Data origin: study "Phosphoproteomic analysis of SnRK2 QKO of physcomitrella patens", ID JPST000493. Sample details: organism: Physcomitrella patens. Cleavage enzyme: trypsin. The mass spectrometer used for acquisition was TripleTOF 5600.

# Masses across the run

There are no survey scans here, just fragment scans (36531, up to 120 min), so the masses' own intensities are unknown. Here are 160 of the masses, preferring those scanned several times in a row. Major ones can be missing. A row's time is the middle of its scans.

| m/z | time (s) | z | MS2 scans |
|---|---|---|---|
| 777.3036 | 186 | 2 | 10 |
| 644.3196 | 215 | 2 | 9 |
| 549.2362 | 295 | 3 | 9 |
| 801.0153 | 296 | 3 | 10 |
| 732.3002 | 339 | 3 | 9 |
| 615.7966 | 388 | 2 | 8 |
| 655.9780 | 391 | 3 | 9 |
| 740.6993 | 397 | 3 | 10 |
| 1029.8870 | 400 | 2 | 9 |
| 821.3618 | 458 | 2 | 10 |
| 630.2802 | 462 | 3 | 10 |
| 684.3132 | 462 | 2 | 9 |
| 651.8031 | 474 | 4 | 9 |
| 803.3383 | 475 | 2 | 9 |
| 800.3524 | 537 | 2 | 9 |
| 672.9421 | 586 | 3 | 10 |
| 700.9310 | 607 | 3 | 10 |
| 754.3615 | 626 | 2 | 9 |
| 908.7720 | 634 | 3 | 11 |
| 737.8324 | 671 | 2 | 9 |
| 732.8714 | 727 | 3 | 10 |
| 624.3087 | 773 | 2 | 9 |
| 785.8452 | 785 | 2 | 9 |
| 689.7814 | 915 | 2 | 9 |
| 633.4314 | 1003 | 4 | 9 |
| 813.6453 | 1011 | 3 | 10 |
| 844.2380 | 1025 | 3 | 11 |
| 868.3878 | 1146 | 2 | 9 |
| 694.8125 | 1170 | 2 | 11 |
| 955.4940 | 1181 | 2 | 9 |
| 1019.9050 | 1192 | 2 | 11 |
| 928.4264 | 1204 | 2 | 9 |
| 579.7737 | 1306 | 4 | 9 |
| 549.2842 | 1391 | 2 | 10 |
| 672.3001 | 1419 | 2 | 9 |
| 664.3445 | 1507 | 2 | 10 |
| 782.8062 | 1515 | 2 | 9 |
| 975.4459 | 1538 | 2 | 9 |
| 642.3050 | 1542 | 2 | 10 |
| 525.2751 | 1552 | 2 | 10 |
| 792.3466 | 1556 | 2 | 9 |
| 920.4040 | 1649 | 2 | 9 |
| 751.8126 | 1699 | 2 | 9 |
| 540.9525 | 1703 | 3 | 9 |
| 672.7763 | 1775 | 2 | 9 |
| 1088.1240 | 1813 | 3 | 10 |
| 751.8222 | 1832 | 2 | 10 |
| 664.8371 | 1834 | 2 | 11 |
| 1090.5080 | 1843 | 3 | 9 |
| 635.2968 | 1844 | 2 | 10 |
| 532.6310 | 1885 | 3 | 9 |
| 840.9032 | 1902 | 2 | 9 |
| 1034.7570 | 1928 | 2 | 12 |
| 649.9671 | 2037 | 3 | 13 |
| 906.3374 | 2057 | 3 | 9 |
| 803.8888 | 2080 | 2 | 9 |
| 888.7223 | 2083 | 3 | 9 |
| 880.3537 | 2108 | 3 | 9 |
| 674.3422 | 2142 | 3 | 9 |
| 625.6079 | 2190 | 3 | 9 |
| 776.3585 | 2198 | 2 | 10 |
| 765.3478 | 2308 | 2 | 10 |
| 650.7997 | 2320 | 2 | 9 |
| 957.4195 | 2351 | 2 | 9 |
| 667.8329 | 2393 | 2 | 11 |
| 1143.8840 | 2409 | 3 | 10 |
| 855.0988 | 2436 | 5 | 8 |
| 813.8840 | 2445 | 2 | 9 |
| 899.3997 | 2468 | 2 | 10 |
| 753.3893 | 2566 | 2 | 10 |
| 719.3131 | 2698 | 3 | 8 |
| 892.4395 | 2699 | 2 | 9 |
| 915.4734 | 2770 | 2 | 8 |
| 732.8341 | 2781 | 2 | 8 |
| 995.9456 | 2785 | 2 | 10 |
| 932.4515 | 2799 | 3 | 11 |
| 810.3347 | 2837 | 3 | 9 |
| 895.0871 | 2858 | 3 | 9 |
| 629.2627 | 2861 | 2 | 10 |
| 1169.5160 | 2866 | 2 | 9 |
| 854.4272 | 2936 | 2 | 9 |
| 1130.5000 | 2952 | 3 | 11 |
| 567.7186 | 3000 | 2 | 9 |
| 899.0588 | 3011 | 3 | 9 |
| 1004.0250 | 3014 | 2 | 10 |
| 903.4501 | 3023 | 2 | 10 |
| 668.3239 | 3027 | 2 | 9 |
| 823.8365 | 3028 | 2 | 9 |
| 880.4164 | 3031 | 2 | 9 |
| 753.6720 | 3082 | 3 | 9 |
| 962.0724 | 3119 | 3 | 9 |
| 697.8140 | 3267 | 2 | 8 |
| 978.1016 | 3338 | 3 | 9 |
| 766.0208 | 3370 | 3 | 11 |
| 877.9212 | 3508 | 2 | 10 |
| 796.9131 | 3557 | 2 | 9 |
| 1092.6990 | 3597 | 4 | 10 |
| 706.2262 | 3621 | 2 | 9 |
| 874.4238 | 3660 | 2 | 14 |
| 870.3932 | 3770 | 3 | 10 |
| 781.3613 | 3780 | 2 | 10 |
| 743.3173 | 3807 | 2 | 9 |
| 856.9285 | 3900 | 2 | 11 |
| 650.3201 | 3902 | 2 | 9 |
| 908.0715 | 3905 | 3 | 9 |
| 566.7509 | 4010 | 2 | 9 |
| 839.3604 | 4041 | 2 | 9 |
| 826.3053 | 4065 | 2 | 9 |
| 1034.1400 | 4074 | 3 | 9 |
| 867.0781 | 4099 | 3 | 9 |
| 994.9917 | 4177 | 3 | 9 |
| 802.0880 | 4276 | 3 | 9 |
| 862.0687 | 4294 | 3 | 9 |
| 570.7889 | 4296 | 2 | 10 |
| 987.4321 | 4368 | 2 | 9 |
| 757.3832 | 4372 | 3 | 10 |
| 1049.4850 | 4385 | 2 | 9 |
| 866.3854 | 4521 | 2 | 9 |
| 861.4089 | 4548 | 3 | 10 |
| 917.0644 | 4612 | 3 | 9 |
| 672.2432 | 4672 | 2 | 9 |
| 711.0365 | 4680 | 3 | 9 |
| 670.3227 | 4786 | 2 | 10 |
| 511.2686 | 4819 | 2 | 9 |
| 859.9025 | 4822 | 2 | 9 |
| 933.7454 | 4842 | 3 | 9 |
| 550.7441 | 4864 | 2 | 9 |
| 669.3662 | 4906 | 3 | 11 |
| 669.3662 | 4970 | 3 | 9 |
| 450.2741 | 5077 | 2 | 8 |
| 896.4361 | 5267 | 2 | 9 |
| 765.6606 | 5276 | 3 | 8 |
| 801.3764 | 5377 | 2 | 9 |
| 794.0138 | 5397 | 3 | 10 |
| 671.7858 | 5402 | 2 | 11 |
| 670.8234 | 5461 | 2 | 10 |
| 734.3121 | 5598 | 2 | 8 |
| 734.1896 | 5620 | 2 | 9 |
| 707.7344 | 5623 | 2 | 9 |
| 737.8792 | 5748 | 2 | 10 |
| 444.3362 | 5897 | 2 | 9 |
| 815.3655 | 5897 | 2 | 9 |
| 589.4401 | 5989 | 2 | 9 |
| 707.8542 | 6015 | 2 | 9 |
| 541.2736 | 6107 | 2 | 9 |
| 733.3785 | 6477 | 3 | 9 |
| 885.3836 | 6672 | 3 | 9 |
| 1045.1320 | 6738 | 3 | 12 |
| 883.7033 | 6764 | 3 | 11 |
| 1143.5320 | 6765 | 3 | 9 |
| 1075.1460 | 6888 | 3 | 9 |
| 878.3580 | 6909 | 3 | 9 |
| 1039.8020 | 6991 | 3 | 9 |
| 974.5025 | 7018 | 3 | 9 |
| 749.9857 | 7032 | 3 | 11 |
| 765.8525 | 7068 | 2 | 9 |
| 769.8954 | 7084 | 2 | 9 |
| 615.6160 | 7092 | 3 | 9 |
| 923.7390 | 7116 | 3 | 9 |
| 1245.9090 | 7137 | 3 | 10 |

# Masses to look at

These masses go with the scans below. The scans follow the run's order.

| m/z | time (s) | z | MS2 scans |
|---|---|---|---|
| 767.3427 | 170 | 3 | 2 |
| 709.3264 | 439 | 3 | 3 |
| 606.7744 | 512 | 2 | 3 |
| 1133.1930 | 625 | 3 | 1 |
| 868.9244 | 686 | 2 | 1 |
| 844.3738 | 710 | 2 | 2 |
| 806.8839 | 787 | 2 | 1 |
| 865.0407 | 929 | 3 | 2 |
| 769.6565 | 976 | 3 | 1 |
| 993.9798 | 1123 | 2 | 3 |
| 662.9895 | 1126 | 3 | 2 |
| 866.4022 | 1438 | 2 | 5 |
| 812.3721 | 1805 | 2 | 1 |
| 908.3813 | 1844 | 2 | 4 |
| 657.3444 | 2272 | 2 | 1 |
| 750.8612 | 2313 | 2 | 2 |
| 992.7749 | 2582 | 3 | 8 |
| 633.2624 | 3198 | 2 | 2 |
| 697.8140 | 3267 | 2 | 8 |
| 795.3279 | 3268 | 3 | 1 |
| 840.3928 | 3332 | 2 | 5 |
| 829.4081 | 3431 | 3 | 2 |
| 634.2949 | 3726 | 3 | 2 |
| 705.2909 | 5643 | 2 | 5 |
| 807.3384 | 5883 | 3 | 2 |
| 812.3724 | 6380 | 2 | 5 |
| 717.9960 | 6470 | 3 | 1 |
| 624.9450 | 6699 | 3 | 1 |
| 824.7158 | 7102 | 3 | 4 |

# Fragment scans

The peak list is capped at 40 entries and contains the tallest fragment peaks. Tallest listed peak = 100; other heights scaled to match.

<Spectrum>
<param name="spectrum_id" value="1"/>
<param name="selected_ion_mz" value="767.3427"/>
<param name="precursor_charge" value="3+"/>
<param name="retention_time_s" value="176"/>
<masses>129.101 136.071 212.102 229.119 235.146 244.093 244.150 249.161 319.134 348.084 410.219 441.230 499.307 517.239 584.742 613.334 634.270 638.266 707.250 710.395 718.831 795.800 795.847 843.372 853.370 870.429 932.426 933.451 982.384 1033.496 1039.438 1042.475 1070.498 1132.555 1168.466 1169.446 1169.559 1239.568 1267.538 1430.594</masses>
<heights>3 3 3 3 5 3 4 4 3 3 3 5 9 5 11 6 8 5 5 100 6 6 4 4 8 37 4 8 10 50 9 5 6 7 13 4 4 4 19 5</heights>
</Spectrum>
Match: SRS(+79.97)QVTNEGEVYC(+57.02)PNPNIR
Conf.: toss-up
Runners-up: S(+79.97)RSQVTNEGEVYC(+57.02)PNPNIR (toss-up)
Peak labels for the first candidate: 499.307 -> y4; 613.334 -> y5; 710.395 -> y6; 870.429 -> y7; 1033.496 -> y8; 517.239 -> y8²⁺; 1132.555 -> y9; 638.266 -> b5; 853.370 -> b7; 982.384 -> b8; 1039.438 -> b9; 1168.466 -> b10; 584.742 -> b10²⁺; 1267.538 -> b11; 634.270 -> b11²⁺; 1430.594 -> b12; 1070.498 -> b10-H3PO4; 1169.559 -> b11-H3PO4; 212.102 -> internal PN; 229.119 -> internal EV; 244.093 -> internal NE

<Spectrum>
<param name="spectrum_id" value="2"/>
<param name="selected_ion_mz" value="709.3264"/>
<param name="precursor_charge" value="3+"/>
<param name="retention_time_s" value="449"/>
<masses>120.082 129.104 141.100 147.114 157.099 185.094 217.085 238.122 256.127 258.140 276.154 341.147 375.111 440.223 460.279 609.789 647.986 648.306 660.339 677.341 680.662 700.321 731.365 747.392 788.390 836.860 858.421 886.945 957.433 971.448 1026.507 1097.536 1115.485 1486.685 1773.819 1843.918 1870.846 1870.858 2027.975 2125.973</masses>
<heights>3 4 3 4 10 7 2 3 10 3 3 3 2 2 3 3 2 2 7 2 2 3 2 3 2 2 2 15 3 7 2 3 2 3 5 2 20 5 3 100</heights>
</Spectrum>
Match: SPAPTADSTERS(+79.97)VASEALEK
Conf.: toss-up
Runners-up: SPAPTADS(+79.97)TERSVASEALEK (long shot); SPAPTADST(+79.97)ERSVASEALEK (long shot); SPAPT(+79.97)ADSTERSVASEALEK (long shot)
Peak labels for the first candidate: 147.114 -> y1; 276.154 -> y2; 460.279 -> y4; 747.392 -> y7; 700.321 -> y12²⁺; 1486.685 -> y13; 836.860 -> y15²⁺; 1773.819 -> y16; 1870.846 -> y17; 971.448 -> y18²⁺; 185.094 -> b2; 256.127 -> b3; 957.433 -> b10; 129.104 -> y1-H2O; 258.140 -> y2-H2O; 886.945 -> y17-H3PO4²⁺; 1843.918 -> y18-H3PO4; 238.122 -> b3-H2O; 157.099 -> a2; 2125.973 -> prec

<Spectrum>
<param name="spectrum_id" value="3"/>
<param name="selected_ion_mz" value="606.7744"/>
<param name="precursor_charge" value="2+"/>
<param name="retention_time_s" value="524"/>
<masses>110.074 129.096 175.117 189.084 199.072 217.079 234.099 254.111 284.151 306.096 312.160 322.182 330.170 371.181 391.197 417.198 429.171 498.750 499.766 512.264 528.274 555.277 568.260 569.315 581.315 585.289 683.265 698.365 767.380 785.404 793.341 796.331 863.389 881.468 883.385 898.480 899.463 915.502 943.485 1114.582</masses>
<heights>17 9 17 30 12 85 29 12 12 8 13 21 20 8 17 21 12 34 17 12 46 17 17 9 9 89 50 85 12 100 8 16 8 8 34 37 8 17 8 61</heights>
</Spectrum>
Match: SELSLGHS(+79.97)FR
Conf.: near certain
Runners-up: none
Peak labels: 175.117 -> y1; 322.182 -> y2; 683.265 -> y5; 883.385 -> y7; 217.079 -> b2; 330.170 -> b3; 417.198 -> b4; 528.274 -> y4-H3PO4; 585.289 -> y5-H3PO4; 698.365 -> y6-H3PO4; 785.404 -> y7-H3PO4; 898.480 -> y8-H3PO4; 199.072 -> b2-H2O; 312.160 -> b3-H2O; 512.264 -> b5-H2O; 189.084 -> a2; 110.074 -> immonium H

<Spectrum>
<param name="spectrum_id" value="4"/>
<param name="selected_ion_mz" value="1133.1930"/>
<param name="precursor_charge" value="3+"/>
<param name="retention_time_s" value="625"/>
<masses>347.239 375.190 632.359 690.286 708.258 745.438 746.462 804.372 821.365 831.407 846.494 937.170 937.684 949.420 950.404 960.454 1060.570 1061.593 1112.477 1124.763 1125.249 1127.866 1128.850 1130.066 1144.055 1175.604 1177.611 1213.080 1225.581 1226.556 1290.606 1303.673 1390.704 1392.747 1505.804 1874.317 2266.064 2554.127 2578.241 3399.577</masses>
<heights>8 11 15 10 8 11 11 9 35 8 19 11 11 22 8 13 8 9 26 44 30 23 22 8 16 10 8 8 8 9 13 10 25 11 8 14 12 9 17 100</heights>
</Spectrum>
Match: EDGTSFAIQYGTGSM(+15.99)EGFLSQDDVTLGDLTVK
Conf.: very likely
Runners-up: none
Peak labels: 632.359 -> y6; 745.438 -> y7; 846.494 -> y8; 1060.570 -> y10; 1175.604 -> y11; 1303.673 -> y12; 1390.704 -> y13; 821.365 -> b8; 949.420 -> b9; 1112.477 -> b10; 690.286 -> b7-H2O

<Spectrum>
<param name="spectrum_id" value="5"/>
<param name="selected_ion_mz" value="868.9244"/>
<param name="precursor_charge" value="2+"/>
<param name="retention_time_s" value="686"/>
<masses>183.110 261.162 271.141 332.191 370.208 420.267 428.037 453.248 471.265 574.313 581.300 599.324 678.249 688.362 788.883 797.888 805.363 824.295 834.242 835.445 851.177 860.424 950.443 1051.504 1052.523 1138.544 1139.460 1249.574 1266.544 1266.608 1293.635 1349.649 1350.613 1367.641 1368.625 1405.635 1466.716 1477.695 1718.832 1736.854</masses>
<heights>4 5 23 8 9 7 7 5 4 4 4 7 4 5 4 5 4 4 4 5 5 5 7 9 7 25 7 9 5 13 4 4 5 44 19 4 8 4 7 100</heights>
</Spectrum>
Match: AAQVTQSTDFNELANK
Conf.: near certain
Runners-up: none
Peak labels: 332.191 -> y3; 574.313 -> y5; 688.362 -> y6; 835.445 -> y7; 950.443 -> y8; 1051.504 -> y9; 1138.544 -> y10; 1266.608 -> y11; 1367.641 -> y12; 1466.716 -> y13; 797.888 -> y14²⁺; 271.141 -> b3; 370.208 -> b4; 471.265 -> b5; 599.324 -> b6; 1405.635 -> b13; 1249.574 -> y11-NH3; 1349.649 -> y12-H2O; 1350.613 -> y12-NH3; 788.883 -> y14-H2O²⁺; 453.248 -> b5-H2O; 581.300 -> b6-H2O; 860.424 -> prec-NH3²⁺; 1736.854 -> prec

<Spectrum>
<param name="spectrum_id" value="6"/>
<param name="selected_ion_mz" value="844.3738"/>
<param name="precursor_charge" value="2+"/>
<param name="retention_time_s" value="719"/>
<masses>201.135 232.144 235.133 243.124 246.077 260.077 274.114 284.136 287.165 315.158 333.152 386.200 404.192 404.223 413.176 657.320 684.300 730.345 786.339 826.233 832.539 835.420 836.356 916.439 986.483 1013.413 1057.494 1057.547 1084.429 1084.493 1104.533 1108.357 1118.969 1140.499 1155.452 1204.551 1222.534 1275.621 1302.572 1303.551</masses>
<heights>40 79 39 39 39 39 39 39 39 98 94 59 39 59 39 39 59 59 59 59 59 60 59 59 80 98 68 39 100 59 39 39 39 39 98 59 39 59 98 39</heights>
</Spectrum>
Match: SINAFAANAEQS(+79.97)ATGR
Conf.: very likely
Runners-up: SINAFAANAEQSAT(+79.97)GR (long shot)
Peak labels for the first candidate: 232.144 -> y2; 404.223 -> y4; 1013.413 -> y9; 1084.429 -> y10; 1302.572 -> y12; 386.200 -> b4; 730.345 -> y7-H3PO4; 986.483 -> y10-H3PO4; 1057.494 -> y11-H3PO4; 1204.551 -> y12-H3PO4; 1275.621 -> y13-H3PO4; 404.192 -> internal NAFA

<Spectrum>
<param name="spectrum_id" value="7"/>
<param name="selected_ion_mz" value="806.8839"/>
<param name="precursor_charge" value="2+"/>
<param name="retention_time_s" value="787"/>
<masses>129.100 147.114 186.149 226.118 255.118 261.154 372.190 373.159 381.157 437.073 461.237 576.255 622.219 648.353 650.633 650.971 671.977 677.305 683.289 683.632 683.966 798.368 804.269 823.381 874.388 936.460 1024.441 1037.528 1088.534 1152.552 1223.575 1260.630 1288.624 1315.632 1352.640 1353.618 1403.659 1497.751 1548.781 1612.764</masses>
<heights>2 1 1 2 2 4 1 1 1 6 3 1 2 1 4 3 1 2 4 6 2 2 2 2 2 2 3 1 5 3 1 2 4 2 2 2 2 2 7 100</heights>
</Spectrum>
Match: DRIGFSM(+15.99)ITDAENK
Conf.: near certain
Runners-up: none
Peak labels: 147.114 -> y1; 261.154 -> y2; 461.237 -> y4; 576.255 -> y5; 677.305 -> y6; 1024.441 -> y9; 1497.751 -> y13; 823.381 -> b7; 936.460 -> b8; 1037.528 -> b9; 1152.552 -> b10; 1223.575 -> b11; 1352.640 -> b12; 372.190 -> y3-H2O; 1088.534 -> b10-CH4SO; 1288.624 -> b12-CH4SO; 798.368 -> prec-NH3²⁺; 1612.764 -> prec

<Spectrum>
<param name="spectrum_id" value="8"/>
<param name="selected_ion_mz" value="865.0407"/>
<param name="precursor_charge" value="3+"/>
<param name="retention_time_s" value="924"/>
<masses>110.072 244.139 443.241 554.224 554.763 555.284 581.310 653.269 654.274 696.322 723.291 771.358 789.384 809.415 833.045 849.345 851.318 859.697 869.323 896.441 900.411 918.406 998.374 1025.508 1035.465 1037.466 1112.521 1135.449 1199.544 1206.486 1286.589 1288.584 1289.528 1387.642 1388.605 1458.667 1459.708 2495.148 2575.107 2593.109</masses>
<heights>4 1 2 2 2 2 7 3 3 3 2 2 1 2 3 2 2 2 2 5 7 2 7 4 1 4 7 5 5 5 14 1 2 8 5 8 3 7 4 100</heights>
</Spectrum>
Match: SRS(+79.97)LESEEHATSSSESLDTFASR
Conf.: very likely
Runners-up: S(+79.97)RSLESEEHATSSSESLDTFASR (long shot)
Peak labels for the first candidate: 581.310 -> y5; 696.322 -> y6; 809.415 -> y7; 896.441 -> y8; 1025.508 -> y9; 1112.521 -> y10; 1199.544 -> y11; 1286.589 -> y12; 1387.642 -> y13; 1458.667 -> y14; 1035.465 -> y19²⁺; 244.139 -> b2; 653.269 -> b5; 869.323 -> b7; 998.374 -> b8; 1135.449 -> b9; 1206.486 -> b10; 654.274 -> b11²⁺; 849.345 -> b15²⁺; 918.406 -> y17-H2O²⁺; 555.284 -> b5-H3PO4; 771.358 -> b7-H3PO4; 851.318 -> b7-H2O; 900.411 -> b8-H3PO4; 1037.466 -> b9-H3PO4; 554.763 -> b10-H3PO4²⁺; 1289.528 -> b11-H2O; 2593.109 -> prec; 110.072 -> immonium H

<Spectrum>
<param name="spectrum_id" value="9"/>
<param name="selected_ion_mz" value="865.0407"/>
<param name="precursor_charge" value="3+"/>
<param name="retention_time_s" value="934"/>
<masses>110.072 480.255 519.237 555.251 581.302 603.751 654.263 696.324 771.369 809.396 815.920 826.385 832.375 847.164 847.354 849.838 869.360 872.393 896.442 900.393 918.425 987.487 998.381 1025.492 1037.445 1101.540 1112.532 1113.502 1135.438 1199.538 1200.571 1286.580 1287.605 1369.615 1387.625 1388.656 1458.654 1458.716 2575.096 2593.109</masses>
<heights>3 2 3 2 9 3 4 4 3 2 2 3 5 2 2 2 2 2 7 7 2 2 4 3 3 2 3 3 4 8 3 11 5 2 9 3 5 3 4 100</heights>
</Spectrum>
Match: S(+79.97)RSLESEEHATSSSESLDTFASR
Conf.: toss-up
Runners-up: SRSLES(+79.97)EEHATSSSESLDTFASR (long shot); SRS(+79.97)LESEEHATSSSESLDTFASR (long shot)
Peak labels for the first candidate: 480.255 -> y4; 581.302 -> y5; 696.324 -> y6; 896.442 -> y8; 1025.492 -> y9; 1112.532 -> y10; 1199.538 -> y11; 1286.580 -> y12; 1387.625 -> y13; 1458.654 -> y14; 998.381 -> b8; 1135.438 -> b9; 654.263 -> b11²⁺; 1369.615 -> y13-H2O; 771.369 -> b7-H3PO4; 900.393 -> b8-H3PO4; 1037.445 -> b9-H3PO4; 519.237 -> b9-H3PO4²⁺; 832.375 -> prec-H3PO4³⁺; 2593.109 -> prec; 110.072 -> immonium H

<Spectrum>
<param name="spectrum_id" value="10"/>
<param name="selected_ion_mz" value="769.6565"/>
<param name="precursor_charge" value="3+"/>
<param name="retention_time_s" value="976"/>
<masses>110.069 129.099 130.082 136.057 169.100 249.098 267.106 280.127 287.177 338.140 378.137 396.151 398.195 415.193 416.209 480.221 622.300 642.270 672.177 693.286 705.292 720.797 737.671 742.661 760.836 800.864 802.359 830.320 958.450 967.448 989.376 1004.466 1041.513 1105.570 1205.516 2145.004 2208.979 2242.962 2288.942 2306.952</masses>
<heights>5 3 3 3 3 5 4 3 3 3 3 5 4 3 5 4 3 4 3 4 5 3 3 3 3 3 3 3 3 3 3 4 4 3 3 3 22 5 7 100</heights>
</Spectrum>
Match: APEHEEHHHTLS(+79.97)NVEEGM(+15.99)K
Conf.: very likely
Runners-up: none
Peak labels: 480.221 -> y4; 989.376 -> y8; 169.100 -> b2; 693.286 -> b6; 1205.516 -> b10; 1004.466 -> y9-H3PO4; 280.127 -> b3-H2O; 338.140 -> b6-H2O²⁺; 800.864 -> b14-H3PO4²⁺; 958.450 -> b17-H3PO4²⁺; 110.069 -> immonium H

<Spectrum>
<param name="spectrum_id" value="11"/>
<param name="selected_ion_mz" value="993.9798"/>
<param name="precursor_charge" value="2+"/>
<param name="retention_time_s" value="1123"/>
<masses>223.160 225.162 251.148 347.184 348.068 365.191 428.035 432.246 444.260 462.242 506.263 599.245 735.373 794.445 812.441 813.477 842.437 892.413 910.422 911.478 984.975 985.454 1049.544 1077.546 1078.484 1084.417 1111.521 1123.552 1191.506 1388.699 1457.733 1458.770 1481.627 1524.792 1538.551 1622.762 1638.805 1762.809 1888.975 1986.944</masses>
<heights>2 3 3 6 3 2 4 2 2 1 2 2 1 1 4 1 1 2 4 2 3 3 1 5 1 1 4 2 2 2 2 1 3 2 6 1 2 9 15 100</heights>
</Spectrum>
Match: HLNPSSVENVPTLS(+79.97)PTSK
Conf.: very likely
Runners-up: none
Peak labels: 432.246 -> y4; 599.245 -> y5; 910.422 -> y8; 1123.552 -> y10; 1622.762 -> y15; 251.148 -> b2; 365.191 -> b3; 462.242 -> b4; 735.373 -> b7; 1077.546 -> b10; 1388.699 -> b13; 812.441 -> y8-H3PO4; 892.413 -> y8-H2O; 1524.792 -> y15-H3PO4; 1638.805 -> y16-H3PO4; 347.184 -> b3-H2O; 1457.733 -> b14-H3PO4; 984.975 -> prec-H2O²⁺; 985.454 -> prec-NH3²⁺; 1986.944 -> prec

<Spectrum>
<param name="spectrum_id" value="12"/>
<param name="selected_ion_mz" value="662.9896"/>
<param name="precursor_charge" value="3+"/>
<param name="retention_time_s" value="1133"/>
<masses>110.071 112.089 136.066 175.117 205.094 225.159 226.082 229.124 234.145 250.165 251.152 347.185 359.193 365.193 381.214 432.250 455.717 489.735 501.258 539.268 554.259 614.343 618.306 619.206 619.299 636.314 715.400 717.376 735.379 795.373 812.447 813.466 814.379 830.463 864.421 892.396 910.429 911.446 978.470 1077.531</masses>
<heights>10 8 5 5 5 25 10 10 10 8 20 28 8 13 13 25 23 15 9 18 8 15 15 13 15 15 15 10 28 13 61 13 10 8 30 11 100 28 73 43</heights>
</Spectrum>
Same neutral mass as scan 11, in a different charge state and at about the same time. Shared peaks include that scan's b2, b3, b7, b10, y4 and y8.
Match: HLNPSSVENVPTLS(+79.97)PTSK
Conf.: near certain
Runners-up: none
Peak labels: 234.145 -> y2; 432.250 -> y4; 910.429 -> y8; 455.717 -> y8²⁺; 251.152 -> b2; 365.193 -> b3; 636.314 -> b6; 735.379 -> b7; 864.421 -> b8; 978.470 -> b9; 489.735 -> b9²⁺; 1077.531 -> b10; 539.268 -> b10²⁺; 715.400 -> y7-H3PO4; 795.373 -> y7-H2O; 812.447 -> y8-H3PO4; 347.185 -> b3-H2O; 110.071 -> immonium H

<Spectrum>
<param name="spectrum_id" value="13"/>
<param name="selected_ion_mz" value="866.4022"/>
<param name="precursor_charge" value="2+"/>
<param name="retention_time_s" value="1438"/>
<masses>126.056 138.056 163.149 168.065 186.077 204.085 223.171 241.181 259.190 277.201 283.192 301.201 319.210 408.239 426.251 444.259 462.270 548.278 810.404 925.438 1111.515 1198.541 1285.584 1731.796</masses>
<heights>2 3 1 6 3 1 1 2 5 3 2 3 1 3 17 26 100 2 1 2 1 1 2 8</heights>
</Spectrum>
Match: VVTM(+15.99)SSWDYVSTGQR
Conf.: very likely
Runners-up: none
Peak labels: 548.278 -> y5; 810.404 -> y7; 925.438 -> y8; 1111.515 -> y9; 1198.541 -> y10; 1285.584 -> y11; 1731.796 -> prec

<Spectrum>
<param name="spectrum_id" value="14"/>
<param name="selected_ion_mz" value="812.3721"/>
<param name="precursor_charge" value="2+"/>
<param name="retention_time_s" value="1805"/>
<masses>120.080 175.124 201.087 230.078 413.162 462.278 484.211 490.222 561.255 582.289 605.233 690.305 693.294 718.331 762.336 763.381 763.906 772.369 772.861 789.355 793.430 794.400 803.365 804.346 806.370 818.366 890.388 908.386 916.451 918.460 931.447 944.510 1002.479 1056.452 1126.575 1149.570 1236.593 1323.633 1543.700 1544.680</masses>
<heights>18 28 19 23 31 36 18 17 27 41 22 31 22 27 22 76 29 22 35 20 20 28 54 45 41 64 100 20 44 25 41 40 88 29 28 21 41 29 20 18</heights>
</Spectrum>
Match: DNASSFAIQEAEADR
Conf.: very likely
Runners-up: none
Peak labels: 490.222 -> y4; 561.255 -> y5; 690.305 -> y6; 818.366 -> y7; 931.447 -> y8; 1002.479 -> y9; 1149.570 -> y10; 1236.593 -> y11; 1323.633 -> y12; 230.078 -> b2; 693.294 -> b7; 806.370 -> b8; 789.355 -> b8-NH3; 803.365 -> prec-H2O²⁺; 120.080 -> immonium F

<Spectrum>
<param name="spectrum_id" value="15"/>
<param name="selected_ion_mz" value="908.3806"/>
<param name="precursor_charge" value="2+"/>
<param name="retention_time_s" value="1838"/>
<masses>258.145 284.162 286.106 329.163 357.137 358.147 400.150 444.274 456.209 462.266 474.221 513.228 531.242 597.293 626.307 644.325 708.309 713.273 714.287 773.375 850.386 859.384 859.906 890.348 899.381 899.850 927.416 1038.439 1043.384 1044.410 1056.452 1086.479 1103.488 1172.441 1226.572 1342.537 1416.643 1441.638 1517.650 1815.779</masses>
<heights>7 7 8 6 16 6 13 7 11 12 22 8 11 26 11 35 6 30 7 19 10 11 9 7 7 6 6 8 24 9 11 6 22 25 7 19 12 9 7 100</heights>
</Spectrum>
Match: SESAVGIESNEPSETS(+79.97)L
Conf.: toss-up
Runners-up: SESAVGIESNEPSET(+79.97)SL (long shot); SESAVGIESNEPS(+79.97)ETSL (long shot)
Peak labels for the first candidate: 400.150 -> y3; 713.273 -> y6; 1043.384 -> y9; 1172.441 -> y10; 1342.537 -> y12; 1441.638 -> y13; 474.221 -> b5; 531.242 -> b6; 644.325 -> b7; 773.375 -> b8; 1103.488 -> b11; 1517.650 -> b15; 286.106 -> b3-H2O; 357.137 -> b4-H2O; 456.209 -> b5-H2O; 513.228 -> b6-H2O; 626.307 -> b7-H2O; 1086.479 -> b11-NH3; 859.384 -> prec-H3PO4²⁺; 899.381 -> prec-H2O²⁺; 899.850 -> prec-NH3²⁺; 258.145 -> internal SAV

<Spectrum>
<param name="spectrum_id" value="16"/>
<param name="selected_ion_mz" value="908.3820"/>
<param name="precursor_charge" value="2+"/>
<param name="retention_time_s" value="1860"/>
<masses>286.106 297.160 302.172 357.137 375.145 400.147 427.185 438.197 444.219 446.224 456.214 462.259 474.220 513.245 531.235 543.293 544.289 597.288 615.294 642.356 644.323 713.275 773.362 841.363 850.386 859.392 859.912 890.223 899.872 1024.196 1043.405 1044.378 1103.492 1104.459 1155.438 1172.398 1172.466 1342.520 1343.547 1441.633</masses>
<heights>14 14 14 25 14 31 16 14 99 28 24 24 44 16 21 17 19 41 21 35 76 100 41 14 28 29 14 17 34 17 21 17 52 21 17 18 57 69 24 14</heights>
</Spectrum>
Match: SESAVGIESNEPSETS(+79.97)L
Conf.: toss-up
Runners-up: SESAVGIESNEPSET(+79.97)SL (long shot)
Peak labels for the first candidate: 400.147 -> y3; 713.275 -> y6; 1043.405 -> y9; 1342.520 -> y12; 1441.633 -> y13; 375.145 -> b4; 474.220 -> b5; 531.235 -> b6; 644.323 -> b7; 773.362 -> b8; 1103.492 -> b11; 302.172 -> y3-H3PO4; 615.294 -> y6-H3PO4; 286.106 -> b3-H2O; 357.137 -> b4-H2O; 456.214 -> b5-H2O; 446.224 -> a5; 859.392 -> prec-H3PO4²⁺; 899.872 -> prec-NH3²⁺

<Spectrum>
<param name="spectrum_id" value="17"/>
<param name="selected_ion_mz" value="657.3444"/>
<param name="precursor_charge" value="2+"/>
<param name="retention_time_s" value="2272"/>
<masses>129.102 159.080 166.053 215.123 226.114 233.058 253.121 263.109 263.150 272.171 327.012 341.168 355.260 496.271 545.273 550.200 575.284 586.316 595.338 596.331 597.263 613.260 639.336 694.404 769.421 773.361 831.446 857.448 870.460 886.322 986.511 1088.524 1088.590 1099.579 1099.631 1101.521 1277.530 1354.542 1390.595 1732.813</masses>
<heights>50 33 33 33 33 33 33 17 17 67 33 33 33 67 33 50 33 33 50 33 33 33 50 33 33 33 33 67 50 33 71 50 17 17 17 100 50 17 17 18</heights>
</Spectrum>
Match: DVIEYVVSHPR
Conf.: near certain
Runners-up: none
Peak labels: 272.171 -> y2; 496.271 -> y4; 595.338 -> y5; 694.404 -> y6; 857.448 -> y7; 986.511 -> y8; 1099.579 -> y9

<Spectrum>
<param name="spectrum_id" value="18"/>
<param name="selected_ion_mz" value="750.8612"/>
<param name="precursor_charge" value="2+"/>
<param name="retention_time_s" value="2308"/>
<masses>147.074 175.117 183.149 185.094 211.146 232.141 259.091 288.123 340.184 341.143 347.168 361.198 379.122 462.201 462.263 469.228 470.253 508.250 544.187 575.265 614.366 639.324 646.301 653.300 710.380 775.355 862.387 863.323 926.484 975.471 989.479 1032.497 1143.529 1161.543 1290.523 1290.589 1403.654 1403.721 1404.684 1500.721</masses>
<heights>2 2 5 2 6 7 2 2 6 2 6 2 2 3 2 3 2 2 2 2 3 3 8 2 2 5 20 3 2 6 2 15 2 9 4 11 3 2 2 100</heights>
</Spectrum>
Match: PLEEGLSEAIDDGR
Conf.: near certain
Runners-up: none
Peak labels: 175.117 -> y1; 232.141 -> y2; 347.168 -> y3; 462.201 -> y4; 775.355 -> y7; 862.387 -> y8; 975.471 -> y9; 1032.497 -> y10; 1161.543 -> y11; 1290.589 -> y12; 1403.654 -> y13; 211.146 -> b2; 340.184 -> b3; 469.228 -> b4; 639.324 -> b6; 1143.529 -> y11-H2O; 183.149 -> a2; 1500.721 -> prec; 259.091 -> internal EE

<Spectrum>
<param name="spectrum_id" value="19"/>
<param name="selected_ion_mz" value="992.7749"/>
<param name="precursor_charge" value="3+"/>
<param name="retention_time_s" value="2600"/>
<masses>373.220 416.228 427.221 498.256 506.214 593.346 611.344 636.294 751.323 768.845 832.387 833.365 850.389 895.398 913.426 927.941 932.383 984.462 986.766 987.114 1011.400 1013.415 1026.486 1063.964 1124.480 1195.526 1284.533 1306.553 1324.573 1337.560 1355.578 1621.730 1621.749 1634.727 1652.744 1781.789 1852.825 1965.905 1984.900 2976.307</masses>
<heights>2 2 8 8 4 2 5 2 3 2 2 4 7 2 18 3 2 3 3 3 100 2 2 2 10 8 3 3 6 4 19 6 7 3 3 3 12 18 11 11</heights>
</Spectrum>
Match: VYNTSADVTM(+15.99)DAAPTVEAIPSTDAS(+79.97)PEK
Conf.: likely
Runners-up: VYNTSADVTM(+15.99)DAAPTVEAIPS(+79.97)TDASPEK (long shot); VYNTSADVTM(+15.99)DAAPTVEAIPST(+79.97)DASPEK (long shot)
Peak labels for the first candidate: 1011.400 -> y9; 1124.480 -> y10; 1195.526 -> y11; 1324.573 -> y12; 1621.730 -> y15; 1063.964 -> y20²⁺; 636.294 -> b6; 751.323 -> b7; 850.389 -> b8; 1284.533 -> b12; 1355.578 -> b13; 1652.744 -> b16; 1781.789 -> b17; 1852.825 -> b18; 1965.905 -> b19; 913.426 -> y9-H3PO4; 1306.553 -> y12-H2O; 832.387 -> b8-H2O; 833.365 -> b8-NH3; 1337.560 -> b13-H2O; 1634.727 -> b16-H2O; 986.766 -> prec-H2O³⁺; 987.114 -> prec-NH3³⁺; 2976.307 -> prec; 427.221 -> internal PTVE; 498.256 -> internal PTVEA

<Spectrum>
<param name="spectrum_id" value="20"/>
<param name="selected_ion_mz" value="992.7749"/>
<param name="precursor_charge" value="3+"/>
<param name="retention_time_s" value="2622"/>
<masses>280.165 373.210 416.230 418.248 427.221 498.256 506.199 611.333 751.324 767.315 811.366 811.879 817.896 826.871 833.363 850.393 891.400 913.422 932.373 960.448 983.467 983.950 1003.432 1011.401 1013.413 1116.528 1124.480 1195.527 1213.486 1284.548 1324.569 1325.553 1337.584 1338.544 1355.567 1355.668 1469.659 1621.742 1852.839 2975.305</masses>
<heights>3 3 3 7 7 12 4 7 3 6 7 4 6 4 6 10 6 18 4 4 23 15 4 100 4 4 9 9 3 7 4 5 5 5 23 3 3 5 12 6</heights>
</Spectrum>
Match: VYNTSADVTM(+15.99)DAAPTVEAIPSTDAS(+79.97)PEK
Conf.: likely
Runners-up: VYNTSADVTM(+15.99)DAAPTVEAIPS(+79.97)TDASPEK (long shot); VYNTSADVTM(+15.99)DAAPTVEAIPST(+79.97)DASPEK (long shot)
Peak labels for the first candidate: 373.210 -> y3; 1011.401 -> y9; 506.199 -> y9²⁺; 1124.480 -> y10; 1195.527 -> y11; 1324.569 -> y12; 1621.742 -> y15; 811.366 -> y15²⁺; 751.324 -> b7; 850.393 -> b8; 1213.486 -> b11; 1284.548 -> b12; 1355.567 -> b13; 1852.839 -> b18; 913.422 -> y9-H3PO4; 833.363 -> b8-NH3; 1337.584 -> b13-H2O; 1338.544 -> b13-NH3; 427.221 -> internal PTVE; 498.256 -> internal PTVEA

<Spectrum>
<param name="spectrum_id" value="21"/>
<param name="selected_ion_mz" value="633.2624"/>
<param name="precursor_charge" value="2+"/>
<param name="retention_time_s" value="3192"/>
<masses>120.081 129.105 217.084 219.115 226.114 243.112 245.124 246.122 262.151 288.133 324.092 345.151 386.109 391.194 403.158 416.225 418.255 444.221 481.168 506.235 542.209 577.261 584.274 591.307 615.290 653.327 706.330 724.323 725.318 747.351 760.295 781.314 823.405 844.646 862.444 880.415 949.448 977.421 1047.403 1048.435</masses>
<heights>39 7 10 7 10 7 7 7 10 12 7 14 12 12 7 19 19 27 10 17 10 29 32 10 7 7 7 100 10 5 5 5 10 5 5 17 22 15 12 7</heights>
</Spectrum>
Match: AFS(+79.97)GVFADESR
Conf.: near certain
Runners-up: none
Peak labels: 262.151 -> y2; 391.194 -> y3; 577.261 -> y5; 724.323 -> y6; 823.405 -> y7; 880.415 -> y8; 1047.403 -> y9; 219.115 -> b2; 386.109 -> b3; 542.209 -> b5; 760.295 -> b7; 245.124 -> y2-NH3; 949.448 -> y9-H3PO4; 288.133 -> b3-H3PO4; 345.151 -> b4-H3PO4; 444.221 -> b5-H3PO4; 584.274 -> prec-H3PO4²⁺; 120.081 -> immonium F

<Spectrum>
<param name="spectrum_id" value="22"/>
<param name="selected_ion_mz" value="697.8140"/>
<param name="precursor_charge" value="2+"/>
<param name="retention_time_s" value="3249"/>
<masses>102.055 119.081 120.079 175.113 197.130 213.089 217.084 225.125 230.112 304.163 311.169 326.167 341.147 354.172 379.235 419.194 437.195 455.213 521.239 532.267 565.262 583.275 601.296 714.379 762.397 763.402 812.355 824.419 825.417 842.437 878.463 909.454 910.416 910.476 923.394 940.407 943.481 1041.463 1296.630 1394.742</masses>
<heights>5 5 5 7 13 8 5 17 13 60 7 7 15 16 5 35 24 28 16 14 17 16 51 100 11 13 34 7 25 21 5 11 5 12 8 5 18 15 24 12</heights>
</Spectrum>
Match: (-17.03)-QIETQLS(+79.97)LDER
Conf.: near certain
Runners-up: none
Peak labels: 304.163 -> y2; 419.194 -> y3; 532.267 -> y4; 812.355 -> y6; 940.407 -> y7; 1041.463 -> y8; 521.239 -> y8²⁺; 225.125 -> b2; 354.172 -> b3; 455.213 -> b4; 583.275 -> b5; 601.296 -> y5-H3PO4; 714.379 -> y6-H3PO4; 842.437 -> y7-H3PO4; 923.394 -> y7-NH3; 943.481 -> y8-H3PO4; 437.195 -> b4-H2O; 565.262 -> b5-H2O; 878.463 -> b8-H3PO4; 197.130 -> a2; 326.167 -> a3; 102.055 -> immonium E

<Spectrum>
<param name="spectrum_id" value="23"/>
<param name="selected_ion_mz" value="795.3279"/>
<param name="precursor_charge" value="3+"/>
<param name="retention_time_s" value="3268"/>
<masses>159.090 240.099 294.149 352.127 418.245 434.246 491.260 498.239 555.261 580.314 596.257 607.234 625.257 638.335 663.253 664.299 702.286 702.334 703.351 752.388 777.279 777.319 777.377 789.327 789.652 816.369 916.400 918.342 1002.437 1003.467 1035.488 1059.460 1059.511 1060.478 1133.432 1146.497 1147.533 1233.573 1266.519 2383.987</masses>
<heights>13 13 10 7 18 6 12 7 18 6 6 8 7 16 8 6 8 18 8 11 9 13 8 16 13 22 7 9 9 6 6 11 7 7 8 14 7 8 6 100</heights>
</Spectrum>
Match: EQES(+79.97)PRESQSSGWNFGGFM(+15.99)K
Conf.: likely
Runners-up: EQESPRES(+79.97)QSSGWNFGGFM(+15.99)K (long shot)
Peak labels for the first candidate: 294.149 -> y2; 498.239 -> y4; 555.261 -> y5; 702.334 -> y6; 816.369 -> y7; 1002.437 -> y8; 1059.460 -> y9; 1146.497 -> y10; 789.327 -> y14²⁺; 663.253 -> b11²⁺; 491.260 -> y5-CH4SO; 240.099 -> b2-H2O; 918.342 -> b7-H2O; 1133.432 -> b9-H2O; 789.652 -> prec-NH3³⁺; 159.090 -> immonium W

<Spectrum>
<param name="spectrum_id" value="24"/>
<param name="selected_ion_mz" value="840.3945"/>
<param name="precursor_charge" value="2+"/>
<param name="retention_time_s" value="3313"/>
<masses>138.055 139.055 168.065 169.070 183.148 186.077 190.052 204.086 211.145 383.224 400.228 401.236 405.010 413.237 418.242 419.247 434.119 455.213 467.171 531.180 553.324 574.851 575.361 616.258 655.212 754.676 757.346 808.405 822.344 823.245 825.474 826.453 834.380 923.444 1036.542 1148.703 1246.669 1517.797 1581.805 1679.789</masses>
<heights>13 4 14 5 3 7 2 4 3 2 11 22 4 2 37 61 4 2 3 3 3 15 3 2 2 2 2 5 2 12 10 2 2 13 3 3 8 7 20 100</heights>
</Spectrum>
Match: (+42.01)-M(+15.99)EDPLLPTGS(+79.97)GLRR
Conf.: toss-up
Runners-up: (+42.01)-M(+15.99)EDPLLPT(+79.97)GSGLRR (long shot)
Peak labels for the first candidate: 923.444 -> y8; 1036.542 -> y9; 1246.669 -> y11; 190.052 -> b1; 434.119 -> b3; 531.180 -> b4; 757.346 -> b6; 825.474 -> y8-H3PO4; 413.237 -> y8-H3PO4²⁺; 1148.703 -> y11-H3PO4; 574.851 -> y11-H3PO4²⁺; 1679.789 -> prec

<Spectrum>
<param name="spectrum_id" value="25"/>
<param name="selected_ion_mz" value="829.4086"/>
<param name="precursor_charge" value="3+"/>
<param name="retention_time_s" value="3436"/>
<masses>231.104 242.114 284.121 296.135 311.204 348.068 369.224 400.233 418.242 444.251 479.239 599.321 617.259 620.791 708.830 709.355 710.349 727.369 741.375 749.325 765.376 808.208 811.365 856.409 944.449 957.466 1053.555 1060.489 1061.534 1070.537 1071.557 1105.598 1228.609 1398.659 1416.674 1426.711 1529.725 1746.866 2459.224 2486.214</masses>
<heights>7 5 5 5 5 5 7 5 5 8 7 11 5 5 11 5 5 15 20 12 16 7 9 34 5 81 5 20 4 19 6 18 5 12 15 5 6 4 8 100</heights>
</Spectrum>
Match: SKLDPAEFGDPTSAITEQH(+15.99)IDAK
Conf.: long shot
Runners-up: none
Peak labels: 599.321 -> y5; 727.369 -> y6; 856.409 -> y7; 957.466 -> y8; 479.239 -> y8²⁺; 1070.537 -> y9; 1228.609 -> y11; 1426.711 -> y13; 444.251 -> b4; 741.375 -> b7; 1060.489 -> b10; 1416.674 -> b14; 708.830 -> b14²⁺; 1529.725 -> b15; 765.376 -> b15²⁺; 944.449 -> b18²⁺; 709.355 -> y6-H2O; 710.349 -> y6-NH3; 311.204 -> b3-H2O; 620.791 -> b12-H2O²⁺; 1398.659 -> b14-H2O; 284.121 -> internal DPA

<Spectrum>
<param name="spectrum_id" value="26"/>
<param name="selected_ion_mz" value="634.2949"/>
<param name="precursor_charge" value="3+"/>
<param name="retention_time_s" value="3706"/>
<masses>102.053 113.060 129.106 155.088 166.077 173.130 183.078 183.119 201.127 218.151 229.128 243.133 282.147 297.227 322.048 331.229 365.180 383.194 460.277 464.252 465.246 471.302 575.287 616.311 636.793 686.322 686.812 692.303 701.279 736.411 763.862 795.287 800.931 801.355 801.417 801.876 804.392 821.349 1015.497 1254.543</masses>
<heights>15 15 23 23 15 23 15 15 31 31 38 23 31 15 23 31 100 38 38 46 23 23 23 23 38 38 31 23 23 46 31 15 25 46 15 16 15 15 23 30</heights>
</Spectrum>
Match: EAVTVEQC(+305.07)YIELAK
Conf.: toss-up
Runners-up: none
Peak labels: 218.151 -> y2; 331.229 -> y3; 460.277 -> y4; 736.411 -> y6; 636.793 -> y8²⁺; 801.355 -> y11²⁺; 201.127 -> y2-NH3; 1254.543 -> y8-H2O; 692.303 -> y9-H2O²⁺; 183.078 -> b2-H2O; 282.147 -> b3-H2O; 383.194 -> b4-H2O; 102.053 -> a1

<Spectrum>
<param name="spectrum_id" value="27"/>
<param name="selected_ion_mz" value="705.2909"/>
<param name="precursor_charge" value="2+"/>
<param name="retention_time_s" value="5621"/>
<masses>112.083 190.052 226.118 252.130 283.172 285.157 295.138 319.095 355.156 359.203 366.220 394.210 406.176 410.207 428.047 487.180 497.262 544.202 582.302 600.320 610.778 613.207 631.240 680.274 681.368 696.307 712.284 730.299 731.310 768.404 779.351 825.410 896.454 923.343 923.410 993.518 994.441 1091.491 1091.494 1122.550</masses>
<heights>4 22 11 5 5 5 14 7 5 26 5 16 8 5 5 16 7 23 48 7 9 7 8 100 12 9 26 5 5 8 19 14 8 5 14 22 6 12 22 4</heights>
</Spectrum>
Match: (+42.01)-M(+15.99)EPAGSVPGS(+79.97)PSR
Conf.: near certain
Runners-up: none
Peak labels: 359.203 -> y3; 680.274 -> y6; 779.351 -> y7; 923.410 -> y9; 994.441 -> y10; 1091.491 -> y11; 610.778 -> y12²⁺; 190.052 -> b1; 319.095 -> b2; 487.180 -> b4; 544.202 -> b5; 631.240 -> b6; 730.299 -> b7; 582.302 -> y6-H3PO4; 681.368 -> y7-H3PO4; 768.404 -> y8-H3PO4; 825.410 -> y9-H3PO4; 896.454 -> y10-H3PO4; 993.518 -> y11-H3PO4; 497.262 -> y11-H3PO4²⁺; 1122.550 -> y12-H3PO4; 712.284 -> b7-H2O; 226.118 -> internal PAG

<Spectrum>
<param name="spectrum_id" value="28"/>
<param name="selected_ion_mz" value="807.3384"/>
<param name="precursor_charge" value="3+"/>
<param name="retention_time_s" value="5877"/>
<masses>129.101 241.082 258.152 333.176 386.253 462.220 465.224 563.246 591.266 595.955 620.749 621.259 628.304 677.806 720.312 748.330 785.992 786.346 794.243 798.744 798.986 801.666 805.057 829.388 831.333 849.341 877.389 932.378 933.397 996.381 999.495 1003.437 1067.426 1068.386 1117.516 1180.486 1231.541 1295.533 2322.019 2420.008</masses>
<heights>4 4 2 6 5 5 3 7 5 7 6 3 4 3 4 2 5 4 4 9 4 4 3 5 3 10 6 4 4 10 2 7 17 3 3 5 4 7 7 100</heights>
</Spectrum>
Match: TRKPS(+79.97)M(+15.99)DNVDLAM(+15.99)EEEEGEK
Conf.: near certain
Runners-up: none
Peak labels: 333.176 -> y3; 462.220 -> y4; 591.266 -> y5; 720.312 -> y6; 849.341 -> y7; 996.381 -> y8; 1067.426 -> y9; 1180.486 -> y10; 1295.533 -> y11; 258.152 -> b2; 386.253 -> b3; 563.246 -> b9²⁺; 620.749 -> b10²⁺; 786.346 -> b13²⁺; 129.101 -> y1-H2O; 831.333 -> y7-H2O; 1231.541 -> y11-CH4SO; 628.304 -> b11-H3PO4²⁺; 801.666 -> prec-NH3³⁺; 2420.008 -> prec

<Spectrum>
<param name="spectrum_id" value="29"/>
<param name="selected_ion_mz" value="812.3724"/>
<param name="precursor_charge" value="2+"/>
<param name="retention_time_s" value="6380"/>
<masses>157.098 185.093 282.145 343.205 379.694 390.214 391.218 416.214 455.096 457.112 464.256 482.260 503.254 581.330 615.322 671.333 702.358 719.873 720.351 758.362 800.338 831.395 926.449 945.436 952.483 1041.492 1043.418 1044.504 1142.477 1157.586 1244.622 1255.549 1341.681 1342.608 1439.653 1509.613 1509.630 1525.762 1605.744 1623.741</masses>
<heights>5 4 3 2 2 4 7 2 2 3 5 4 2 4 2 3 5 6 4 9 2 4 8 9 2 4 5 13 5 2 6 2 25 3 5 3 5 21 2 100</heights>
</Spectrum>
Match: SPPSIVNESSGQVS(+79.97)R
Conf.: likely
Runners-up: SPPSIVNESS(+79.97)GQVSR (long shot)
Peak labels for the first candidate: 800.338 -> y7; 1043.418 -> y9; 1142.477 -> y10; 1255.549 -> y11; 1342.608 -> y12; 1439.653 -> y13; 185.093 -> b2; 282.145 -> b3; 482.260 -> b5; 581.330 -> b6; 343.205 -> y3-H3PO4; 615.322 -> y6-H3PO4; 702.358 -> y7-H3PO4; 831.395 -> y8-H3PO4; 945.436 -> y9-H3PO4; 1044.504 -> y10-H3PO4; 1157.586 -> y11-H3PO4; 1244.622 -> y12-H3PO4; 1341.681 -> y13-H3PO4; 671.333 -> y13-H3PO4²⁺; 719.873 -> y14-H3PO4²⁺; 464.256 -> b5-H2O; 157.098 -> a2; 1623.741 -> prec

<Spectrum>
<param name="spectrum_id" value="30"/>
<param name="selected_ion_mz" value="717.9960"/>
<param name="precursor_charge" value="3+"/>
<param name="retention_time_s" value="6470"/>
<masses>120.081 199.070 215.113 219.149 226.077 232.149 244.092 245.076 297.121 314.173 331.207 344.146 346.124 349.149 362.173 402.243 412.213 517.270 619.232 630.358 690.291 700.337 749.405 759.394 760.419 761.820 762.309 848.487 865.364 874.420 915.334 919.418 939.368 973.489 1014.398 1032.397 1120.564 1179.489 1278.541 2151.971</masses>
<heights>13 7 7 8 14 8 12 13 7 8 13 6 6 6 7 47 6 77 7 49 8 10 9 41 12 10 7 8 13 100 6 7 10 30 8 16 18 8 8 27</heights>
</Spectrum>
Match: ENAPC(+305.07)IVFVDEIDAVGR
Conf.: toss-up
Runners-up: ENAPC(+305.07)LVFVDEIDAVGR (toss-up)
Peak labels for the first candidate: 331.207 -> y3; 402.243 -> y4; 517.270 -> y5; 630.358 -> y6; 759.394 -> y7; 874.420 -> y8; 973.489 -> y9; 1120.564 -> y10; 919.418 -> y14²⁺; 244.092 -> b2; 1032.397 -> b7; 1278.541 -> b9; 215.113 -> y2-NH3; 226.077 -> b2-H2O; 297.121 -> b3-H2O; 915.334 -> b6-H2O; 1014.398 -> b7-H2O; 245.076 -> internal DE; 344.146 -> internal VDE; 120.081 -> immonium F

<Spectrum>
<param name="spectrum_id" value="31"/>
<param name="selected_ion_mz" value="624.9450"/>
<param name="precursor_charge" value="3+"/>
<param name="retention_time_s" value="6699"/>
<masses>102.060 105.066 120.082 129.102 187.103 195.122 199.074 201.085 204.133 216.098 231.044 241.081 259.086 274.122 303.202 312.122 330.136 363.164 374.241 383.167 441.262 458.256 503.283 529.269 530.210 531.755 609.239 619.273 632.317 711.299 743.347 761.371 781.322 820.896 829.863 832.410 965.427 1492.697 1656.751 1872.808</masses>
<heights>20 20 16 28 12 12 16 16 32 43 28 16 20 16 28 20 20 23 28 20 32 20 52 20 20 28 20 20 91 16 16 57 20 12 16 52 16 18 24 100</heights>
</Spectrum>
Match: KVC(+305.07)GFSNAEEEAVGK
Conf.: likely
Runners-up: none
Peak labels: 204.133 -> y2; 303.202 -> y3; 374.241 -> y4; 503.283 -> y5; 632.317 -> y6; 761.371 -> y7; 832.410 -> y8; 129.102 -> y1-H2O; 743.347 -> y7-H2O; 619.273 -> prec-NH3³⁺; 1872.808 -> prec; 120.082 -> immonium F

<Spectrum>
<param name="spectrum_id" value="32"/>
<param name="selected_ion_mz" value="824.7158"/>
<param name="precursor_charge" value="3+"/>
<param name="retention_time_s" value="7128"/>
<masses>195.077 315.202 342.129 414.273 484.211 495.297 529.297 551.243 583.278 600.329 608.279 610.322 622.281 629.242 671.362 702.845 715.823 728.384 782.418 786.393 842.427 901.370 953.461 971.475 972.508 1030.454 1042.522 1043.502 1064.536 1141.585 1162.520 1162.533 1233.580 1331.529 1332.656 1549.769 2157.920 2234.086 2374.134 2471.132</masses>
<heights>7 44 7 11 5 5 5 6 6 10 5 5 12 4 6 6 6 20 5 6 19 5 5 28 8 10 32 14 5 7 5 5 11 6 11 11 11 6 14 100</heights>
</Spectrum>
Match: AS(+79.97)PPTDAKPEDAAVAENGAADVPAK
Conf.: likely
Runners-up: ASPPT(+79.97)DAKPEDAAVAENGAADVPAK (long shot)
Peak labels for the first candidate: 315.202 -> y3; 414.273 -> y4; 529.297 -> y5; 600.329 -> y6; 671.362 -> y7; 728.384 -> y8; 842.427 -> y9; 971.475 -> y10; 1042.522 -> y11; 1141.585 -> y12; 2234.086 -> y23; 1331.529 -> b13; 715.823 -> b14²⁺; 901.370 -> b18²⁺; 2157.920 -> b22; 953.461 -> y10-H2O; 551.243 -> b6-H3PO4; 622.281 -> b7-H3PO4; 1162.533 -> b12-H3PO4; 1233.580 -> b13-H3PO4; 1332.656 -> b14-H3PO4; 342.129 -> internal PED

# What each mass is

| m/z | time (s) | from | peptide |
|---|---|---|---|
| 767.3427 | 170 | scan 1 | SRS(+79.97)QVTNEGEVYC(+57.02)PNPNIR (site uncertain) |
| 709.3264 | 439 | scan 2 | SPAPTADSTERS(+79.97)VASEALEK (site uncertain) |
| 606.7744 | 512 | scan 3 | SELSLGHS(+79.97)FR |
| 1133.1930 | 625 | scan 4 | EDGTSFAIQYGTGSM(+15.99)EGFLSQDDVTLGDLTVK |
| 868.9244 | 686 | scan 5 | AAQVTQSTDFNELANK |
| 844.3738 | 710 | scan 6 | SINAFAANAEQS(+79.97)ATGR (site uncertain) |
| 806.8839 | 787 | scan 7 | DRIGFSM(+15.99)ITDAENK |
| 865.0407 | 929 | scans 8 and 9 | SRS(+79.97)LESEEHATSSSESLDTFASR (site uncertain) |
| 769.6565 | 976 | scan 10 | APEHEEHHHTLS(+79.97)NVEEGM(+15.99)K |
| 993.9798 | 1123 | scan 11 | HLNPSSVENVPTLS(+79.97)PTSK |
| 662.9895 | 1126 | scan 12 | HLNPSSVENVPTLS(+79.97)PTSK |
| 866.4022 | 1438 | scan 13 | VVTM(+15.99)SSWDYVSTGQR |
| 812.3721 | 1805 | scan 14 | DNASSFAIQEAEADR |
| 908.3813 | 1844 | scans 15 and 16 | SESAVGIESNEPSETS(+79.97)L (site uncertain) |
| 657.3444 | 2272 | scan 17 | DVIEYVVSHPR |
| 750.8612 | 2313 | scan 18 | PLEEGLSEAIDDGR |
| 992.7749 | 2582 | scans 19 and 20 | VYNTSADVTM(+15.99)DAAPTVEAIPSTDAS(+79.97)PEK (site uncertain) |
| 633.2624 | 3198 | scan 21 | AFS(+79.97)GVFADESR |
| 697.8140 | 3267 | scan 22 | (-17.03)-QIETQLS(+79.97)LDER |
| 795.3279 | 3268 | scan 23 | EQES(+79.97)PRESQSSGWNFGGFM(+15.99)K (site uncertain) |
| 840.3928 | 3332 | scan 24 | (+42.01)-M(+15.99)EDPLLPTGS(+79.97)GLRR (site uncertain) |
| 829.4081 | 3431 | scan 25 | SKLDPAEFGDPTSAITEQH(+15.99)IDAK (only a guess) |
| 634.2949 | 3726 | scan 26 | EAVTVEQC(+305.07)YIELAK (only a guess) |
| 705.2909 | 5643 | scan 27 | (+42.01)-M(+15.99)EPAGSVPGS(+79.97)PSR |
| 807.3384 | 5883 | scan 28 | TRKPS(+79.97)M(+15.99)DNVDLAM(+15.99)EEEEGEK |
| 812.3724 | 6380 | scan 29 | SPPSIVNESSGQVS(+79.97)R (site uncertain) |
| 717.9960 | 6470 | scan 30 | ENAPC(+305.07)IVFVDEIDAVGR (I or L uncertain) |
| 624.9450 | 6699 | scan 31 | KVC(+305.07)GFSNAEEEAVGK (uncertain) |
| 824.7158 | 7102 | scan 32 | AS(+79.97)PPTDAKPEDAAVAENGAADVPAK (site uncertain) |